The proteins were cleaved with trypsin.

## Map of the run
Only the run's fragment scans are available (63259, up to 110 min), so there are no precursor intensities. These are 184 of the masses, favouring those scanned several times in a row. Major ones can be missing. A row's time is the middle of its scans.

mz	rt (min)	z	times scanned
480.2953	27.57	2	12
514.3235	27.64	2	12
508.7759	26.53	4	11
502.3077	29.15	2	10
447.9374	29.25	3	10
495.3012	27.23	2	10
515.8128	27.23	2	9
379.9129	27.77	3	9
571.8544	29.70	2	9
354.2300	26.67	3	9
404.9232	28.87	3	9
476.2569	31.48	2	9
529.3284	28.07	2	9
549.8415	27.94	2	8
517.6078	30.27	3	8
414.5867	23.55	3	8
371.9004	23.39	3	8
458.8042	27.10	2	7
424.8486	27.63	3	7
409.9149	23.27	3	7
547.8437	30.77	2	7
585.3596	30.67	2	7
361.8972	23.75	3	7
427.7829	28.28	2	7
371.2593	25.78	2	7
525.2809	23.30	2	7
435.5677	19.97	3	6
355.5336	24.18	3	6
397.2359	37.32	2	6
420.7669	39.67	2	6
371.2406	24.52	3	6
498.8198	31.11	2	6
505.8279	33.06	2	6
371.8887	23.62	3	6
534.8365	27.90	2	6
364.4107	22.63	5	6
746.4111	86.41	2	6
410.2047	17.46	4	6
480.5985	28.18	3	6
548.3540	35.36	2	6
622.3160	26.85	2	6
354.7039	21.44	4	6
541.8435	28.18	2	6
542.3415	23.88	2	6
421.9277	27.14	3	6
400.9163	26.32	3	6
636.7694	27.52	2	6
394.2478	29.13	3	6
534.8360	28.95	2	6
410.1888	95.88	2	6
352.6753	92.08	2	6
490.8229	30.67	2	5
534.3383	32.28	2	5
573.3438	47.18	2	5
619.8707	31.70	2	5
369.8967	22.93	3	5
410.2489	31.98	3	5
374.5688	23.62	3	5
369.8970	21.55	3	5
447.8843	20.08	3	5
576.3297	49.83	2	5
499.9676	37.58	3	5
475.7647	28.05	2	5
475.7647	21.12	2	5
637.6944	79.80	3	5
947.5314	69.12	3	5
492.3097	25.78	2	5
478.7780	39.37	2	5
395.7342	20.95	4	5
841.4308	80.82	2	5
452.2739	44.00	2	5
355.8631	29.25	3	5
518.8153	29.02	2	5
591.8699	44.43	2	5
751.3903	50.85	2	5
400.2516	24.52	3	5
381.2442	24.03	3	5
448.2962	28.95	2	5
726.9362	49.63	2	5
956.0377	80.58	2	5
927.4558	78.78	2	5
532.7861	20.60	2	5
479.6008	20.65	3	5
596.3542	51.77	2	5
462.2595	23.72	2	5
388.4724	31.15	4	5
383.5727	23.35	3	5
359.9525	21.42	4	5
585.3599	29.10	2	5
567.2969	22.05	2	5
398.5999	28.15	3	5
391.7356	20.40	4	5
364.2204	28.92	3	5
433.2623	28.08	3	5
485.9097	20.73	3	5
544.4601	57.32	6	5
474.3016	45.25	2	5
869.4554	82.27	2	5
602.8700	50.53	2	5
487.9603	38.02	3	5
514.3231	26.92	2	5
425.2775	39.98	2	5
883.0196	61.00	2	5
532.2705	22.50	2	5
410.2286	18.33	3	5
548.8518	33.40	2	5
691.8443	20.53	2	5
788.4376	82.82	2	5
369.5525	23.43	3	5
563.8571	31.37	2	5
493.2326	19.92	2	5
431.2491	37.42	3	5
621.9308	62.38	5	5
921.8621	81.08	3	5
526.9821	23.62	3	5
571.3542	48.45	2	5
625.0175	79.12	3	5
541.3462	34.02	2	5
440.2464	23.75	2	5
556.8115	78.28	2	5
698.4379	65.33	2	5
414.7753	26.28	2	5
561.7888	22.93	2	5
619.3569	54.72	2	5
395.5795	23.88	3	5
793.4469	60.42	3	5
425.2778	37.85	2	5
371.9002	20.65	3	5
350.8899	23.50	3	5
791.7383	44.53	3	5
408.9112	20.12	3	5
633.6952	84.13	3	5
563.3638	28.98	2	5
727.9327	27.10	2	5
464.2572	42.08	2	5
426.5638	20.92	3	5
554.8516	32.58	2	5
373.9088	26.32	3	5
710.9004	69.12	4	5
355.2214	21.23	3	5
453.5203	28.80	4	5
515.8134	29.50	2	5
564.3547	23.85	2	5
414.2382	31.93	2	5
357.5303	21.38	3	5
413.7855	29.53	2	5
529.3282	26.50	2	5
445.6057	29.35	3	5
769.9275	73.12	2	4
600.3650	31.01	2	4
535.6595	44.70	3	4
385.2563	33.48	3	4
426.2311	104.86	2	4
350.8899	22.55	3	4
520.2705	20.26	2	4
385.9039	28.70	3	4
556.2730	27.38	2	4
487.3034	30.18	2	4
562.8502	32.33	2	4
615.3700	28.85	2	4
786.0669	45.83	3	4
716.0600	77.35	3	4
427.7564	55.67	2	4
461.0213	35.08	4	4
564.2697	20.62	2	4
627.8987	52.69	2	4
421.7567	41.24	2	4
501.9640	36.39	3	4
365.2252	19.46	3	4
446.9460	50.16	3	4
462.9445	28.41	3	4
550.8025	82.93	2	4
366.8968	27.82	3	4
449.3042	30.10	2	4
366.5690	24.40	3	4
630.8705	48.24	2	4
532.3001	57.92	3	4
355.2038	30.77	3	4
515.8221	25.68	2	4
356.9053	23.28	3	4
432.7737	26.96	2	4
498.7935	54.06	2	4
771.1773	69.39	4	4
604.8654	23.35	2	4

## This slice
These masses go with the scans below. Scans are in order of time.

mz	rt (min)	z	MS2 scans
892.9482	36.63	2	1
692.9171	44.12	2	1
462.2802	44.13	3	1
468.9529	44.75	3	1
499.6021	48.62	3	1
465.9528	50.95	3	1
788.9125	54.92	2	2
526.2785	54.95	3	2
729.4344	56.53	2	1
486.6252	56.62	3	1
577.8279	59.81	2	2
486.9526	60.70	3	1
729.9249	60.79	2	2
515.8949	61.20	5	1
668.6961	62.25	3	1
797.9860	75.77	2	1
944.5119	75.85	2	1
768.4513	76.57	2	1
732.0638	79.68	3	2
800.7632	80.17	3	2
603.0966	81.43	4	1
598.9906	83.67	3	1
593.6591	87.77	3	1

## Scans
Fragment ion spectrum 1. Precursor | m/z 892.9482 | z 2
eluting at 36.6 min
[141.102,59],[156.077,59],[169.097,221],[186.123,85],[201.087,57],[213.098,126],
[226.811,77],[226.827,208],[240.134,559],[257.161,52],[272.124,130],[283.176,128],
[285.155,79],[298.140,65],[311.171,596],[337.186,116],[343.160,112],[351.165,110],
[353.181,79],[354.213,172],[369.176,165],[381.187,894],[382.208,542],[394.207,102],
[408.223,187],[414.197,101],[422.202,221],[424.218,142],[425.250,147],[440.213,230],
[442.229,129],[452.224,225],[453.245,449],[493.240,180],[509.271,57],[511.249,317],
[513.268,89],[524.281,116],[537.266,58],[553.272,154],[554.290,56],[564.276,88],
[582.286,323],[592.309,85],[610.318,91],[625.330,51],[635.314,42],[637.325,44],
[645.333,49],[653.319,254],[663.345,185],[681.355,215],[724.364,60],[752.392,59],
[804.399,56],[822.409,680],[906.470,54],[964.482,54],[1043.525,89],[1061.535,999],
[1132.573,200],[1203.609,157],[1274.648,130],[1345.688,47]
Explained peaks:
y1 +H: 156.077
y2 +G: 213.098
y4 +PA: 381.187
y5 +A: 452.224
y6 +T: 553.272
y9 +PAT: 822.409
y11 +AA: 964.482
y12 +P: 1061.535
y13 +A: 1132.573
y14 +A: 1203.609
y15 +A: 1274.648
y16 +A: 1345.688
b2 +EA: 201.087
b3 +A: 272.124
b4 +P: 369.176
b5 +A: 440.213
b6 +A: 511.249
b7 +A: 582.286
b8 +A: 653.319
b9 +A: 724.364
y9-H2O: 804.399
y12-H2O: 1043.525
b4-H2O: 351.165
b5-H2O: 422.202
b6-H2O: 493.240
b7-H2O: 564.276
b8-H2O: 635.314
a7: 554.290
a8: 625.330
int(AP-CO): 141.102
int(AP): 169.097
int(AAP): 240.134
int(AAAA): 285.155
int(AAPA): 311.171
int(PAAP): 337.186
int(PAAAA): 382.208
int(PAAPA): 408.223
int(PATTA): 442.229
int(PAAAAA): 453.245
int(PAAPAT): 509.271
Assignment: EAAPAAAAAPAAPATTAPAGH 0.99

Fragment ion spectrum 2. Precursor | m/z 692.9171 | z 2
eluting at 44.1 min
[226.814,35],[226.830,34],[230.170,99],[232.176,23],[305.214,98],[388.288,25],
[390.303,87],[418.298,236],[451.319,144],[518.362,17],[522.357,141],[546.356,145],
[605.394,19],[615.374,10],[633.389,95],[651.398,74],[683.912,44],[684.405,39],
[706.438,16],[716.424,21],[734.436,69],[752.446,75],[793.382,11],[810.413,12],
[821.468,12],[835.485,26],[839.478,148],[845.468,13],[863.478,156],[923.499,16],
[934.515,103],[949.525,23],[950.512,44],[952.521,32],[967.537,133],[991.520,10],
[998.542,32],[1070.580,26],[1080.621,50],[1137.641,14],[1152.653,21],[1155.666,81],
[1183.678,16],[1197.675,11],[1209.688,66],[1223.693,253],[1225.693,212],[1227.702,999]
Explained peaks:
y1 +K[+304.2071]: 451.319
y2 +A: 522.357
y3 +E: 651.398
y4 +T: 752.446
y5 +S: 839.478
y6 +Q: 967.537
b1 +[+304.2071]-L: 418.298
b2 +Q: 546.356
b3 +S: 633.389
b4 +T: 734.436
b5 +E: 863.478
b6 +A: 934.515
y5-H2O: 821.468
y6-H2O: 949.525
y6-NH3: 950.512
b3-H2O: 615.374
b4-H2O: 716.424
b5-H2O: 845.468
a1: 390.303
a2: 518.362
a3: 605.394
a4: 706.438
a5: 835.485
p-H2O²⁺: 683.912
p-NH3²⁺: 684.405
tag ion: 305.214
Assignment: [+304.2071]-LQSTEAK[+304.2071] 0.99

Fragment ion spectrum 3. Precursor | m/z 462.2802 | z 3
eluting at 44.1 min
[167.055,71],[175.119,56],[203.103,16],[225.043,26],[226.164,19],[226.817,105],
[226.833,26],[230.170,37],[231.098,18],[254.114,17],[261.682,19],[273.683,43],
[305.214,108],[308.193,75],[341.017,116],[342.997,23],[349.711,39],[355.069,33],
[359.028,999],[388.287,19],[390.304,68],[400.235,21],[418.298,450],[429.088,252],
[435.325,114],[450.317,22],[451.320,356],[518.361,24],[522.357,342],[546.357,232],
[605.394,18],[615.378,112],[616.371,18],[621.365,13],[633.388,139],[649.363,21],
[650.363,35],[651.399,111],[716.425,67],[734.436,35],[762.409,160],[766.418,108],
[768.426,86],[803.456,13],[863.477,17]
Same neutral mass as scan 2, in a different charge state and at about the same time. Shared peaks include scan 2's b1, b2, b3, b4, b5, y1, y2 and y3.
Explained peaks:
y1 +K[+304.2071]: 451.320
y1²⁺: 226.164
y2 +A: 522.357
y2²⁺: 261.682
y3 +E: 651.399
b1 +[+304.2071]-L: 418.298
b2 +Q: 546.357
b3 +S: 633.388
b4 +T: 734.436
b5 +E: 863.477
b3-H2O: 615.378
b4-H2O: 716.425
a1: 390.304
a2: 518.361
a3: 605.394
int(TE-CO): 203.103
int(TE): 231.098
tag ion: 305.214
Assignment: [+304.2071]-LQSTEAK[+304.2071] 0.99

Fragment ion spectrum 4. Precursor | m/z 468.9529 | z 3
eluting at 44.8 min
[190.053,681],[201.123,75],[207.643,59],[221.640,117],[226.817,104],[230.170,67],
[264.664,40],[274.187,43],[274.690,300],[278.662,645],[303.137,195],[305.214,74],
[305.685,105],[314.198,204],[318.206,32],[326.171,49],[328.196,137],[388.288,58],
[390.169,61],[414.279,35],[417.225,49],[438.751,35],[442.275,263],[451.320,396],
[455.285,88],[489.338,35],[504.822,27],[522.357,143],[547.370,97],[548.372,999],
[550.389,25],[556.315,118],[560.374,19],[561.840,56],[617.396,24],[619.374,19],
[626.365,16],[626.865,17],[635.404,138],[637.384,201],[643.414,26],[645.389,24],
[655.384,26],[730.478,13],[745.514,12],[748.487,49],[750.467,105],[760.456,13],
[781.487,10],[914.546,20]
Explained peaks:
y1 +K[+304.2071]: 451.320
y2 +A: 522.357
y3 +N[+0.9840]: 637.384
y4 +L: 750.467
b1 +[+304.2071]-H: 442.275
b1²⁺: 221.640
b2 +N: 556.315
b2²⁺: 278.662
b3 +V: 655.384
b3²⁺: 328.196
y3-H2O: 619.374
a1: 414.279
tag ion: 305.214
Assignment: [+304.2071]-HNVLN[+0.9840]AK[+304.2071] 0.99

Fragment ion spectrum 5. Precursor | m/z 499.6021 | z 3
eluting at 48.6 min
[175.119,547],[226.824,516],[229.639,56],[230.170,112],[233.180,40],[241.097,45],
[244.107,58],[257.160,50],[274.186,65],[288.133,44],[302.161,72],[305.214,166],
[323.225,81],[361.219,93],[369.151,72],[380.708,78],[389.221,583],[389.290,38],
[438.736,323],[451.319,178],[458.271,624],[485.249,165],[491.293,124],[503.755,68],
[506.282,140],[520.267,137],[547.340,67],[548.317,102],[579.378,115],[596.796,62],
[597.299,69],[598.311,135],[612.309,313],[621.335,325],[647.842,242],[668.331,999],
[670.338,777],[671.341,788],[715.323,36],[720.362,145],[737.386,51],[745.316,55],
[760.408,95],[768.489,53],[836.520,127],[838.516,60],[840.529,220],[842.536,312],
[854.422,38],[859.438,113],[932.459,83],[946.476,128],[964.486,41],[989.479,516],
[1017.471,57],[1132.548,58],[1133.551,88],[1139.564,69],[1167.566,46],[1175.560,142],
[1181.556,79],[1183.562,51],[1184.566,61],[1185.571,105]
Explained peaks:
y1 +R: 175.119
y2 +V: 274.186
y3 +S: 361.219
y4 +P: 458.271
y4²⁺: 229.639
y5 +Y: 621.335
y6²⁺ +R: 389.221
y9²⁺ +GGD: 503.755
b1 +[+304.2071]-W: 491.293
b2 +G: 548.317
b4 +GD: 720.362
b5²⁺ +R: 438.736
b6²⁺ +Y: 520.267
b8²⁺ +PS: 612.309
y2-NH3: 257.160
y6-NH3: 760.408
y6-NH3²⁺: 380.708
y8-NH3: 932.459
y9-NH3: 989.479
b5-NH3: 859.438
tag ion: 305.214
Assignment: [+304.2071]-WGGDRYPSVR 0.99

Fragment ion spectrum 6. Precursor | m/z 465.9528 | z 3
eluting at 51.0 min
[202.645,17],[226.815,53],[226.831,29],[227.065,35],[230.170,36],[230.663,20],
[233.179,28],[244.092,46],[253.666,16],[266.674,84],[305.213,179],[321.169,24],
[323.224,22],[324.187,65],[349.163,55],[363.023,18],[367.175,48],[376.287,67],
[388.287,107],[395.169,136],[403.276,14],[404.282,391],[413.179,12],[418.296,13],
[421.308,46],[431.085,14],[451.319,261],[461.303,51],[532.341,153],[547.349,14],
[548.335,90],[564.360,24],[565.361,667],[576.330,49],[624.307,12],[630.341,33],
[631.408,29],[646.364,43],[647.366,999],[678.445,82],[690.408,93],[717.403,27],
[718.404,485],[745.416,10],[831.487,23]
Explained peaks:
y1 +K[+304.2071]: 451.319
y2 +N: 565.361
y3 +I: 678.445
b1 +[+304.2071]-V: 404.282
b2 +Q: 532.341
b3 +D: 647.366
b4 +A: 718.404
b5 +I: 831.487
y2-H2O: 547.349
y2-NH3: 548.335
b3-NH3: 630.341
a1: 376.287
a4: 690.408
int(QD): 244.092
tag ion: 305.213
Assignment: [+304.2071]-VQDAINK[+304.2071] 0.99

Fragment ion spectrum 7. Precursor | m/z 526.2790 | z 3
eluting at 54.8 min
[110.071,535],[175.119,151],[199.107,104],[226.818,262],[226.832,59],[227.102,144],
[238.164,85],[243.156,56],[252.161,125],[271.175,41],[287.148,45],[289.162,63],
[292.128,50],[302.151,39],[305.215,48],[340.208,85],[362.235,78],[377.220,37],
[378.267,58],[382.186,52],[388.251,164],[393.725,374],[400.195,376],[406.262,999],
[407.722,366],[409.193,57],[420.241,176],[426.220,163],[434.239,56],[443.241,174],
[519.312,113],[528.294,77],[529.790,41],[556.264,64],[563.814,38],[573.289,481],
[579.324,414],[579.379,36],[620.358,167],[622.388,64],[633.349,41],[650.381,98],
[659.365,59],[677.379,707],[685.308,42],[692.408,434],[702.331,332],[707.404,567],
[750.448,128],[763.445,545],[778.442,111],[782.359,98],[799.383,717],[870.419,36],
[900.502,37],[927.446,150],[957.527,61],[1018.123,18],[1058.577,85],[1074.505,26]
Explained peaks:
y1 +R: 175.119
y2 +N: 289.162
y3 +H: 426.220
y4 +F: 573.289
y4²⁺: 287.148
y5 +E: 702.331
y6 +P: 799.383
y6²⁺: 400.195
y7 +A: 870.419
y8 +G: 927.446
y9 +F: 1074.505
b1 +[+304.2071]-T: 406.262
b3 +PF: 650.381
b4 +G: 707.404
b5 +A: 778.442
y3-NH3: 409.193
y4-NH3: 556.264
y5-NH3: 685.308
y6-NH3: 782.359
a1: 378.267
a3: 622.388
a5: 750.448
int(PE-CO): 199.107
int(PE): 227.102
int(PFG): 302.151
immonium H: 110.071
tag ion: 305.215
Assignment: [+304.2071]-TPFGAPEFHNR 0.99

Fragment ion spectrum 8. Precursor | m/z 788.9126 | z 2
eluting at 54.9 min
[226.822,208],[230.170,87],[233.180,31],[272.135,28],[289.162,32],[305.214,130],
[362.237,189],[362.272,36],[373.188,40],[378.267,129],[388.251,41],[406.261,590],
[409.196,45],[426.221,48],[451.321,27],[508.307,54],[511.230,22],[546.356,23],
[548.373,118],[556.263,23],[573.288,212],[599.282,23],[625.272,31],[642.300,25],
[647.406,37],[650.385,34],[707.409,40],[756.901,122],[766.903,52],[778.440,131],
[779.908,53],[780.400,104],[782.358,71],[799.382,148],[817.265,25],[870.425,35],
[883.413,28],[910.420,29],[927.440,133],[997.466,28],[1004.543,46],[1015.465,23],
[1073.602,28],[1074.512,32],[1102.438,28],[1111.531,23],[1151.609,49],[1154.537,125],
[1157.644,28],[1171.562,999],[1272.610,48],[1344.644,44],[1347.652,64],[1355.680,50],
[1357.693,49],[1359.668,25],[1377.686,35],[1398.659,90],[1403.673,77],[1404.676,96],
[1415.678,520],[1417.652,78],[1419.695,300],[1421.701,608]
Same neutral mass as scan 7, in a different charge state and at about the same time. Shared peaks include that scan's b5, y2, y3, y4, y6, y7, y8 and y9.
Explained peaks:
y2 +NR: 289.162
y3 +H: 426.221
y4 +F: 573.288
y6 +PE: 799.382
y7 +A: 870.425
y8 +G: 927.440
y9 +F: 1074.512
y10 +P: 1171.562
b1 +[+304.2071]-T: 406.261
b3 +PF: 650.385
b4 +G: 707.409
b5 +A: 778.440
b7 +PE: 1004.543
b8 +F: 1151.609
y2-NH3: 272.135
y3-NH3: 409.196
y4-NH3: 556.263
y6-NH3: 782.358
y8-NH3: 910.420
y10-NH3: 1154.537
a1: 378.267
p-H2O²⁺: 779.908
p-NH3²⁺: 780.400
int(PFGA): 373.188
int(PEFH): 511.230
int(PFGAPE): 599.282
int(PEFHN): 625.272
tag ion: 305.214
Assignment: [+304.2071]-TPFGAPEFHNR 0.99

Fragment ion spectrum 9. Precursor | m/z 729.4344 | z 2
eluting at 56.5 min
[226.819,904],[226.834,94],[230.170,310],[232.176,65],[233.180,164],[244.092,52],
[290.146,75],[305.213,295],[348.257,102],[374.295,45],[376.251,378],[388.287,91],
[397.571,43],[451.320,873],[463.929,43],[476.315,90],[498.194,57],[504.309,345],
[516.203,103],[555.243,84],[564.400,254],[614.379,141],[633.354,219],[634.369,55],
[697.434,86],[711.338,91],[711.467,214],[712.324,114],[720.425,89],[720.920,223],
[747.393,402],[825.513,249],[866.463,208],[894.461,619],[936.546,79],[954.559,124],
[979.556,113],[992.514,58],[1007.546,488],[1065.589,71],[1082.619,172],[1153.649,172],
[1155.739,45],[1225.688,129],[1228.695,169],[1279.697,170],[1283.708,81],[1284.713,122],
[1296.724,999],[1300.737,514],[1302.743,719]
Explained peaks:
y1 +K[+304.2071]: 451.320
y2 +I: 564.400
y3 +F: 711.467
y4 +N: 825.513
y5 +E: 954.559
y6 +Q: 1082.619
b1 +[+304.2071]-A: 376.251
b2 +Q: 504.309
b3 +E: 633.354
b4 +N: 747.393
b5 +F: 894.461
b6 +I: 1007.546
y5-H2O: 936.546
y6-NH3: 1065.589
a1: 348.257
a2: 476.315
a5: 866.463
a6: 979.556
p-H2O²⁺: 720.425
p-NH3²⁺: 720.920
int(EN): 244.092
tag ion: 305.213
Assignment: [+304.2071]-AQENFIK[+304.2071] 0.99

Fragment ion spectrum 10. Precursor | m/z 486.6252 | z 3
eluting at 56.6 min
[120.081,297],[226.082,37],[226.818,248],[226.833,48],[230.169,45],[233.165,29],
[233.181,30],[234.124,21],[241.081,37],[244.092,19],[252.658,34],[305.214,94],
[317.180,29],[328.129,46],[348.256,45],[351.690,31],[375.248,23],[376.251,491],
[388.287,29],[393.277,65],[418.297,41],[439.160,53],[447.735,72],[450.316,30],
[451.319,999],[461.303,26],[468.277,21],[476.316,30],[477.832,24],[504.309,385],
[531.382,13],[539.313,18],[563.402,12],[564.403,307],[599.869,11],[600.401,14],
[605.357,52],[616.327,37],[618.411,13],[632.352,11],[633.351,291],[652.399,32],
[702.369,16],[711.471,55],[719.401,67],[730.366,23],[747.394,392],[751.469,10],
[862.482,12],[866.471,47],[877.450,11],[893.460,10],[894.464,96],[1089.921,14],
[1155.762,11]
Same neutral mass as scan 9, at another charge and at about the same time. The peaks in common include that scan's b1, b2, b3, b4, b5, y1, y2 and y3.
Explained peaks:
y1 +K[+304.2071]: 451.319
y2 +I: 564.403
y3 +F: 711.471
b1 +[+304.2071]-A: 376.251
b2 +Q: 504.309
b3 +E: 633.351
b4 +N: 747.394
b5 +F: 894.464
b3-NH3: 616.327
b4-NH3: 730.366
a1: 348.256
a2: 476.316
a3: 605.357
a4: 719.401
a5: 866.471
int(EN-H2O): 226.082
int(EN): 244.092
immonium F: 120.081
tag ion: 305.214
Assignment: [+304.2071]-AQENFIK[+304.2071] 0.99

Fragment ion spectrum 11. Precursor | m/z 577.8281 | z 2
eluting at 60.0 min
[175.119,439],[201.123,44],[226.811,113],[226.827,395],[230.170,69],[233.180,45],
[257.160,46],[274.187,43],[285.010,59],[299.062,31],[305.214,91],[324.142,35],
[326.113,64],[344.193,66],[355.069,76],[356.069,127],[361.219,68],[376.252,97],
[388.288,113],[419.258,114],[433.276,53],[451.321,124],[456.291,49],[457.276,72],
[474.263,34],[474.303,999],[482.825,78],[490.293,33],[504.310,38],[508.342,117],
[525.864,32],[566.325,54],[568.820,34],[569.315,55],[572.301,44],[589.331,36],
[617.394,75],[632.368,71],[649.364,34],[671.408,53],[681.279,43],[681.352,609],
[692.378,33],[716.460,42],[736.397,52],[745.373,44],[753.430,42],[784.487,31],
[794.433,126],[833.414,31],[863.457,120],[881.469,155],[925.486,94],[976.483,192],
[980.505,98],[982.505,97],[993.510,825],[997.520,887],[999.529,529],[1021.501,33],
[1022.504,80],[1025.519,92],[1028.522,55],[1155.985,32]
Explained peaks:
y1 +R: 175.119
y2 +V: 274.187
y3 +S: 361.219
y4 +L: 474.303
y5 +D: 589.331
y6 +F: 736.397
b1 +[+304.2071]-N: 419.258
b2 +F: 566.325
b3 +D: 681.352
b4 +L: 794.433
b5 +S: 881.469
y2-NH3: 257.160
y3-NH3: 344.193
y4-H2O: 456.291
y4-NH3: 457.276
y5-NH3: 572.301
b5-H2O: 863.457
p-H2O²⁺: 568.820
p-NH3²⁺: 569.315
tag ion: 305.214
Assignment: [+304.2071]-NFDLSVR 0.99

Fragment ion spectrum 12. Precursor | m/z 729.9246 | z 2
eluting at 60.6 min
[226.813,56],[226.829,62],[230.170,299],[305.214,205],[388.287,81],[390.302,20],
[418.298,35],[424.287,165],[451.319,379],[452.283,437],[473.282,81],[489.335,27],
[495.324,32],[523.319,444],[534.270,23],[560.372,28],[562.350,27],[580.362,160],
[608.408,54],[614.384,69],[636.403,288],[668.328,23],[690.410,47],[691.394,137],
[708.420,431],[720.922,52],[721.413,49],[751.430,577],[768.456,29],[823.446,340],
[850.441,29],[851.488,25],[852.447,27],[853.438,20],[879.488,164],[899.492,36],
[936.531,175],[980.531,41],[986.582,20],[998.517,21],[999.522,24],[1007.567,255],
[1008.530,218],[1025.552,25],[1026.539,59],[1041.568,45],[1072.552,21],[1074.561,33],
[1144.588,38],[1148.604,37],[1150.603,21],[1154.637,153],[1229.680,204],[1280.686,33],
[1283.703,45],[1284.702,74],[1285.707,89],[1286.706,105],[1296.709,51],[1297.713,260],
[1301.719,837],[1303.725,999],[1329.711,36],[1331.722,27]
Explained peaks:
y1 +K[+304.2071]: 451.319
y2 +E: 580.362
y3 +Q: 708.420
y4 +D: 823.446
y5 +I: 936.531
y6 +A: 1007.567
b1 +[+304.2071]-F: 452.283
b2 +A: 523.319
b3 +I: 636.403
b4 +D: 751.430
b5 +Q: 879.488
b6 +E: 1008.530
y2-H2O: 562.350
y3-H2O: 690.410
y3-NH3: 691.394
a1: 424.287
a2: 495.324
a3: 608.408
a5: 851.488
a6: 980.531
p-H2O²⁺: 720.922
p-NH3²⁺: 721.413
tag ion: 305.214
Assignment: [+304.2071]-FAIDQEK[+304.2071] 0.99

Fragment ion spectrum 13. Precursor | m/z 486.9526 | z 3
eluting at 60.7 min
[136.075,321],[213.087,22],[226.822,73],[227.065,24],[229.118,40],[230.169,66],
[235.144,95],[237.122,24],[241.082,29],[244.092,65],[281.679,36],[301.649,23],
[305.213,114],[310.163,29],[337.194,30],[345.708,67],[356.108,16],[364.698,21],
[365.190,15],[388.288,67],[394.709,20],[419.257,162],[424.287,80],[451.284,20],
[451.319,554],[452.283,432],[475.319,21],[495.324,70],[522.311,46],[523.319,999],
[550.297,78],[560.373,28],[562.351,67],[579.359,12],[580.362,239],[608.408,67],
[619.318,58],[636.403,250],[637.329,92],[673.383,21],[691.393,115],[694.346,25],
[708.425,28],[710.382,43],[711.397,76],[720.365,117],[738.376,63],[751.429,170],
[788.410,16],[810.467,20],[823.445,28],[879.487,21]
Same neutral mass as scan 12, in a different charge state and at about the same time. Recurring here: scan 12's b2, b3, b4, b5, y1, y2, y3 and y4.
Explained peaks:
y1 +K[+304.2071]: 451.319
y2 +E: 580.362
y3 +Q: 708.425
y4 +D: 823.445
b1 +[+304.2071]-F: 452.283
b2 +A: 523.319
b3 +I: 636.403
b4 +D: 751.429
b5 +Q: 879.487
y2-H2O: 562.351
y2-H2O²⁺: 281.679
y3-NH3: 691.393
y3-H2O²⁺: 345.708
a1: 424.287
a2: 495.324
a3: 608.408
int(ID): 229.118
int(DQ): 244.092
tag ion: 305.213
Assignment: [+304.2071]-FAIDQEK[+304.2071] 0.99

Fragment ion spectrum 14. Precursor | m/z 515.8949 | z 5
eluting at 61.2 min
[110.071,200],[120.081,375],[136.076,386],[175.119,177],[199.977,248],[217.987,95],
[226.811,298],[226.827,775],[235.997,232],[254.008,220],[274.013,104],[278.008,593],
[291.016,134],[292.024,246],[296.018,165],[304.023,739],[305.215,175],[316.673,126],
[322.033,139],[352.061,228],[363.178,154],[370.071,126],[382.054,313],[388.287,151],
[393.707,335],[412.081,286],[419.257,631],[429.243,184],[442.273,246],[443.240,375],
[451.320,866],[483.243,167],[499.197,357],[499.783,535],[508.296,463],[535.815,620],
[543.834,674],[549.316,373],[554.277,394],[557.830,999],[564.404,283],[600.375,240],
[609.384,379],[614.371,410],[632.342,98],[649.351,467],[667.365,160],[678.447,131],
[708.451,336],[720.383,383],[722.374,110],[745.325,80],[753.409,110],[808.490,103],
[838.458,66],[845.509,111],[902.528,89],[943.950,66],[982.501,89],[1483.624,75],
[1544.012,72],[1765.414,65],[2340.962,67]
Explained peaks:
y1 +R: 175.119
y5: 609.384
y6 +V: 708.451
y7 +H: 845.509
y8 +G: 902.528
y10²⁺ +PA: 535.815
y20⁵⁺: 429.243
b7²⁺: 508.296
b8²⁺ +V: 557.830
b9²⁺ +I: 614.371
b7-NH3²⁺: 499.783
b8-NH3²⁺: 549.316
int(PAGH): 363.178
immonium H: 110.071
immonium Y: 136.076
tag ion: 305.215
Assignment: [+304.2071]-EGIRPGTVIYDPAGHVAIIHR 0.90

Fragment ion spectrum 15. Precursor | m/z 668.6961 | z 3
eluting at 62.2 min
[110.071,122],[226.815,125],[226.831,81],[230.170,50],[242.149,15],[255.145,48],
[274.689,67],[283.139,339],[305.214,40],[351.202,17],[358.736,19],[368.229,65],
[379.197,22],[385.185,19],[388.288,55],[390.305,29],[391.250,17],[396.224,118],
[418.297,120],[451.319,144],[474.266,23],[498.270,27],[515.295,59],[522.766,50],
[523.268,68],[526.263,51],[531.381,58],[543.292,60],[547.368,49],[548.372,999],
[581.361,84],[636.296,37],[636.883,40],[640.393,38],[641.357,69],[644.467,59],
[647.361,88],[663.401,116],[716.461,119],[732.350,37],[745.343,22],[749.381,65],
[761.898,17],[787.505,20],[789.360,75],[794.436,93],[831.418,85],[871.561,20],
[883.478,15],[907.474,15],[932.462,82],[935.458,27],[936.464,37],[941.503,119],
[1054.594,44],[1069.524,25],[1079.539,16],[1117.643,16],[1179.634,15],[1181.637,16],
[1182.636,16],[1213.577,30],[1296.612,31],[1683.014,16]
Explained peaks:
y4: 474.266
y6 +EE: 732.350
y7 +V: 831.418
y8 +T: 932.462
y9 +H: 1069.524
y11 +GS: 1213.577
b1 +[+304.2071]-I: 418.297
b2 +I: 531.381
b3 +I: 644.467
y9-H2O²⁺: 526.263
y12-CH4SO: 1296.612
b6-CH4SO: 871.561
b7-H2O: 1054.594
a1: 390.305
p-CH4SO³⁺: 647.361
immonium H: 110.071
tag ion: 305.214
Assignment: [+304.2071]-IIIM[+15.9949]GSHTVEEGIER 0.99

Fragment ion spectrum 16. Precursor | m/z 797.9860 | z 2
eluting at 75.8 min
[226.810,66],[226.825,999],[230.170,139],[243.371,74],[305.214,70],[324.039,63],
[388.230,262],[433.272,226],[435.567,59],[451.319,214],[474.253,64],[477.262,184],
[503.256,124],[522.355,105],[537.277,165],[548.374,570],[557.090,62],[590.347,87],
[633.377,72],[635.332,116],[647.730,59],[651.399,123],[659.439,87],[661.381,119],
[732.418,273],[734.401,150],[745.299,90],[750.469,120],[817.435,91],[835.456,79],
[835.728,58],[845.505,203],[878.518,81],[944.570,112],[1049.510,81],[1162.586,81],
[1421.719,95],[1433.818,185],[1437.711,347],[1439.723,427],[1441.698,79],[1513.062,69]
Explained peaks:
y1 +K[+304.2071]: 451.319
y2 +A: 522.355
y3 +E: 651.399
y4 +V: 750.469
b2 +[+304.2071]-GD: 477.262
b3 +L: 590.347
b4 +A: 661.381
b5 +A: 732.418
b6 +I: 845.505
b7 +V: 944.570
tag ion: 305.214
Assignment: [+304.2071]-GDLAAIVEAK[+304.2071] 0.99

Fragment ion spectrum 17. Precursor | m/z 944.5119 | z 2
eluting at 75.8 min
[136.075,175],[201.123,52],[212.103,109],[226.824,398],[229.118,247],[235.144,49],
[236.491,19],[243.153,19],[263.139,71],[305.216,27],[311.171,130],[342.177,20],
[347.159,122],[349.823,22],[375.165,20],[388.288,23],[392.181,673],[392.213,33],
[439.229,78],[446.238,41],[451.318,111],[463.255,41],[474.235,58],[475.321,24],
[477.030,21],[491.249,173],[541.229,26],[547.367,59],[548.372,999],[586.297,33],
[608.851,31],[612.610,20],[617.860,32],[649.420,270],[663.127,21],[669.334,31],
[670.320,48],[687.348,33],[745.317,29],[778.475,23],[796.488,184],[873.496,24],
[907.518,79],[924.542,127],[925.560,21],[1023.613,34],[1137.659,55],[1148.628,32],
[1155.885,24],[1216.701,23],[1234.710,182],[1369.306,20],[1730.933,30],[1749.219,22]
Explained peaks:
y1 +K[+304.2071]: 451.318
y2 +P: 548.372
y3 +T: 649.420
y4 +F: 796.488
y5 +Q: 924.542
y6 +V: 1023.613
y7 +N: 1137.659
y8 +P: 1234.710
y8²⁺: 617.860
b2 +DI: 229.118
b3 +Y: 392.181
b4 +V: 491.249
y4-H2O: 778.475
y5-NH3: 907.518
y8-H2O: 1216.701
y8-H2O²⁺: 608.851
a2: 201.123
a4: 463.255
int(PN): 212.103
int(YV-CO): 235.144
int(YV): 263.139
int(PNV): 311.171
int(NVQ): 342.177
int(YPN): 375.165
int(PNVQ): 439.229
int(VYPN): 474.235
int(PNVQF): 586.297
int(PNVQFT): 687.348
immonium Y: 136.075
tag ion: 305.216
Assignment: DIYVYPNVQFTPK[+304.2071] 0.99

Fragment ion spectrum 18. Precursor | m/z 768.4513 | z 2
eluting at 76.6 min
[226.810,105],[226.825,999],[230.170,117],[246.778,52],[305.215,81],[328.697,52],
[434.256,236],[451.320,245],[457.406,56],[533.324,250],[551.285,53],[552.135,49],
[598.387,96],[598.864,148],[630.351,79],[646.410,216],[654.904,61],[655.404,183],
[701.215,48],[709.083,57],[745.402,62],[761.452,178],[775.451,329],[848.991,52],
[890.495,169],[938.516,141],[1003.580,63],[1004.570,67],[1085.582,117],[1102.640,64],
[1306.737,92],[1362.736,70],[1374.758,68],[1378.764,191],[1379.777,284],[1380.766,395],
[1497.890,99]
Explained peaks:
y1 +K[+304.2071]: 451.320
y2 +F: 598.387
y3 +Y: 761.452
y4 +E: 890.495
y5 +I: 1003.580
y6 +V: 1102.640
b1 +[+304.2071]-E: 434.256
b2 +V: 533.324
b3 +I: 646.410
b4 +E: 775.451
b5 +Y: 938.516
b6 +F: 1085.582
tag ion: 305.215
Assignment: [+304.2071]-EVIEYFK[+304.2071] 0.99

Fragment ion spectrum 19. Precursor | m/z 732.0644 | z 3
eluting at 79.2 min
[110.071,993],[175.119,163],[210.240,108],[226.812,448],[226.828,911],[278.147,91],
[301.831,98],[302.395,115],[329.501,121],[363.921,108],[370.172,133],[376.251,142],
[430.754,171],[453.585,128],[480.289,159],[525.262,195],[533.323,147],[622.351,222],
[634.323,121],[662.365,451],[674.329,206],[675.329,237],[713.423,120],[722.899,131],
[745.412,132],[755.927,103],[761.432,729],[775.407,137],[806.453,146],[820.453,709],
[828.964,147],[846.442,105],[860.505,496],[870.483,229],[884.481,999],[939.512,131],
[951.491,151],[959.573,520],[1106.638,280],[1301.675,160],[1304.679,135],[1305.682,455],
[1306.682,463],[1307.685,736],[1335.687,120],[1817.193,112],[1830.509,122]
Explained peaks:
y5²⁺: 278.147
y9: 951.491
b2 +[+304.2071]-ID: 533.323
b3 +E: 662.365
b4 +V: 761.432
b5 +V: 860.505
b6 +V: 959.573
b7 +F: 1106.638
b8²⁺ +H: 622.351
b11²⁺ +PLG: 755.927
b12²⁺ +E: 820.453
b13²⁺ +Q: 884.481
int(PLGEQ): 525.262
immonium H: 110.071
Assignment: [+304.2071]-IDEVVVFHPLGEQHIAS 0.99

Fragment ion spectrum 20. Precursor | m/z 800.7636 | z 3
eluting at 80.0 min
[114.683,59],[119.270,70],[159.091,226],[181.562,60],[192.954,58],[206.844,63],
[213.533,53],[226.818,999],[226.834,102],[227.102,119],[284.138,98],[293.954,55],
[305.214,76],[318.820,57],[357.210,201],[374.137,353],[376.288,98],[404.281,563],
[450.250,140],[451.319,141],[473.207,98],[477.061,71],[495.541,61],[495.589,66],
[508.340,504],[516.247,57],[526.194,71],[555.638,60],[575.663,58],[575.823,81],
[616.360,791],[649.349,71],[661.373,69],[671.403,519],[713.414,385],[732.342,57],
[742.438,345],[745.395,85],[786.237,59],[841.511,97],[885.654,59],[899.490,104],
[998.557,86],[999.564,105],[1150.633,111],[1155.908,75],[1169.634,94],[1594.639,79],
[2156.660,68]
Explained peaks:
y1 +K[+304.2071]: 451.319
y2 +G: 508.340
y3 +Y: 671.403
y4 +A: 742.438
y5 +V: 841.511
b1 +[+304.2071]-V: 404.281
b3 +PD: 616.360
b4 +P: 713.414
b5 +W: 899.490
b6 +V: 998.557
y8-CH4SO: 1150.633
a1: 376.288
int(PE): 227.102
int(PW): 284.138
int(PEM[+15.9949]): 374.137
int(PEM[+15.9949]V): 473.207
immonium W: 159.091
tag ion: 305.214
b6+i: 999.564
Assignment: [+304.2071]-VPDPWVSTPEM[+15.9949]VAYGK[+304.2071] 0.99

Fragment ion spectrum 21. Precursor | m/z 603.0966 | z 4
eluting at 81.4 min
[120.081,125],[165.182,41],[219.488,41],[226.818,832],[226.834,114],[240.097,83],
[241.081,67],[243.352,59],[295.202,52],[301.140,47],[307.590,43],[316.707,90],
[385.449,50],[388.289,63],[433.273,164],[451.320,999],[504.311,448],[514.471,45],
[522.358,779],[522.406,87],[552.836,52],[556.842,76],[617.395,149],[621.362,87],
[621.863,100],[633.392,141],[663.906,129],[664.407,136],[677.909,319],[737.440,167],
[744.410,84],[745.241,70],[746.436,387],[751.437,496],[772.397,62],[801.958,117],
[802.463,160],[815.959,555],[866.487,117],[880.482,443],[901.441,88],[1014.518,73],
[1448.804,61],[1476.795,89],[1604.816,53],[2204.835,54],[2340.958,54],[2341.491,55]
Explained peaks:
y1 +K[+304.2071]: 451.320
y2 +A: 522.358
b1 +[+304.2071]-Q: 433.273
b2 +A: 504.311
b3 +L: 617.395
b4 +E: 746.436
b7²⁺ +LPR: 556.842
b8²⁺ +E: 621.362
b9²⁺ +L: 677.909
b10²⁺ +F: 751.437
b11²⁺ +E: 815.959
b12²⁺ +E: 880.482
y3-NH3: 633.392
int(PRELFE): 772.397
immonium F: 120.081
b8²⁺+i: 621.863
Assignment: [+304.2071]-QALELPRELFEEQAK[+304.2071] 0.99

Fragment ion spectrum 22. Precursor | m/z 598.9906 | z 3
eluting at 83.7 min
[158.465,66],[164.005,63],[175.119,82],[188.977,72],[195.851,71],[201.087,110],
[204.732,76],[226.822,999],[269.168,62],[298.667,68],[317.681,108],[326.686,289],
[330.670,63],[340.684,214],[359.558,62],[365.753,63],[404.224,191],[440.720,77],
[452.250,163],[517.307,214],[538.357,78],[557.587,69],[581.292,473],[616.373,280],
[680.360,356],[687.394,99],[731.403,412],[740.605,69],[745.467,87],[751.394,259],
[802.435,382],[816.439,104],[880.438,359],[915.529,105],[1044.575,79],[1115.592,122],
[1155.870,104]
Explained peaks:
y1 +R: 175.119
y3 +TQ: 404.224
y4 +L: 517.307
y5 +V: 616.373
y6 +D: 731.403
y7 +A: 802.435
y8 +L: 915.529
y9 +E: 1044.575
y10 +A: 1115.592
b1 +[+304.2071]-M[+15.9949]: 452.250
b2 +E: 581.292
b3 +V: 680.360
b4 +A: 751.394
b5 +E: 880.438
b4-CH4SO: 687.394
b5-CH4SO: 816.439
int(AE): 201.087
Assignment: [+304.2071]-M[+15.9949]EVAELADVLTQR 0.99

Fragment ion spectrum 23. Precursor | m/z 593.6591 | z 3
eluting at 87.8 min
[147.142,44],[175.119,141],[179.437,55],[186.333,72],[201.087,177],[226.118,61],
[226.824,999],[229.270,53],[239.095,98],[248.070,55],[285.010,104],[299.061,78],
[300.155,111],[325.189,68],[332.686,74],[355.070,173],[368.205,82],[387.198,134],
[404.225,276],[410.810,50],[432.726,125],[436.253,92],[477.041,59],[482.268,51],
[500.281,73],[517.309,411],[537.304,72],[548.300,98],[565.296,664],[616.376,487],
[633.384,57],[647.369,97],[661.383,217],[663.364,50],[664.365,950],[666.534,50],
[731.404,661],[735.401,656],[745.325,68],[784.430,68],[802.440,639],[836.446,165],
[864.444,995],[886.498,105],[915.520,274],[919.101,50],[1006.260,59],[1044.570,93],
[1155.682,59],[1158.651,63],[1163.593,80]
Against scan 22, the neutral mass is about 15.99 Da lighter. Recurring here: that scan's y1, y3, y4, y5, y6, y7, y8 and y9. Shifted by that mass: scan 22's b1 to 436.253, b2 to 565.296, b3 to 664.365, b4 to 735.401, b5 to 864.444.
Explained peaks:
y1 +R: 175.119
y3 +TQ: 404.225
y4 +L: 517.309
y5 +V: 616.376
y6 +D: 731.404
y7 +A: 802.440
y8 +L: 915.520
y9 +E: 1044.570
b1 +[+304.2071]-M: 436.253
b2 +E: 565.296
b3 +V: 664.365
b4 +A: 735.401
b5 +E: 864.444
b8 +LAD: 1163.593
y3-NH3: 387.198
y4-NH3: 500.281
y7-H2O: 784.430
a2: 537.304
a5: 836.446
int(AE): 201.087
int(EVA): 300.155
Assignment: [+304.2071]-MEVAELADVLTQR 0.99

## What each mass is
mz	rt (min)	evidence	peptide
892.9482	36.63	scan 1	EAAPAAAAAPAAPATTAPAGH
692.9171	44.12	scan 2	[+304.2071]-LQSTEAK[+304.2071]
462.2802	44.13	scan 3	[+304.2071]-LQSTEAK[+304.2071]
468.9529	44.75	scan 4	[+304.2071]-HNVLN[+0.9840]AK[+304.2071]
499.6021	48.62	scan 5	[+304.2071]-WGGDRYPSVR
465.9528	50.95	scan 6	[+304.2071]-VQDAINK[+304.2071]
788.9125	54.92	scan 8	[+304.2071]-TPFGAPEFHNR
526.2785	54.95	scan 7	[+304.2071]-TPFGAPEFHNR
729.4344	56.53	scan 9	[+304.2071]-AQENFIK[+304.2071]
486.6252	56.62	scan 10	[+304.2071]-AQENFIK[+304.2071]
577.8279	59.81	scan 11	[+304.2071]-NFDLSVR
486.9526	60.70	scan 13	[+304.2071]-FAIDQEK[+304.2071]
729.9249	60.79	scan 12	[+304.2071]-FAIDQEK[+304.2071]
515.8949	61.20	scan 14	[+304.2071]-EGIRPGTVIYDPAGHVAIIHR
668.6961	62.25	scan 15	[+304.2071]-IIIM[+15.9949]GSHTVEEGIER
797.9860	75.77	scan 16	[+304.2071]-GDLAAIVEAK[+304.2071]
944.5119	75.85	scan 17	DIYVYPNVQFTPK[+304.2071]
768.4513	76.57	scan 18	[+304.2071]-EVIEYFK[+304.2071]
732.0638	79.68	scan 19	[+304.2071]-IDEVVVFHPLGEQHIAS
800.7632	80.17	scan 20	[+304.2071]-VPDPWVSTPEM[+15.9949]VAYGK[+304.2071]
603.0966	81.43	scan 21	[+304.2071]-QALELPRELFEEQAK[+304.2071]
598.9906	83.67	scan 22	[+304.2071]-M[+15.9949]EVAELADVLTQR
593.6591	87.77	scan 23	[+304.2071]-MEVAELADVLTQR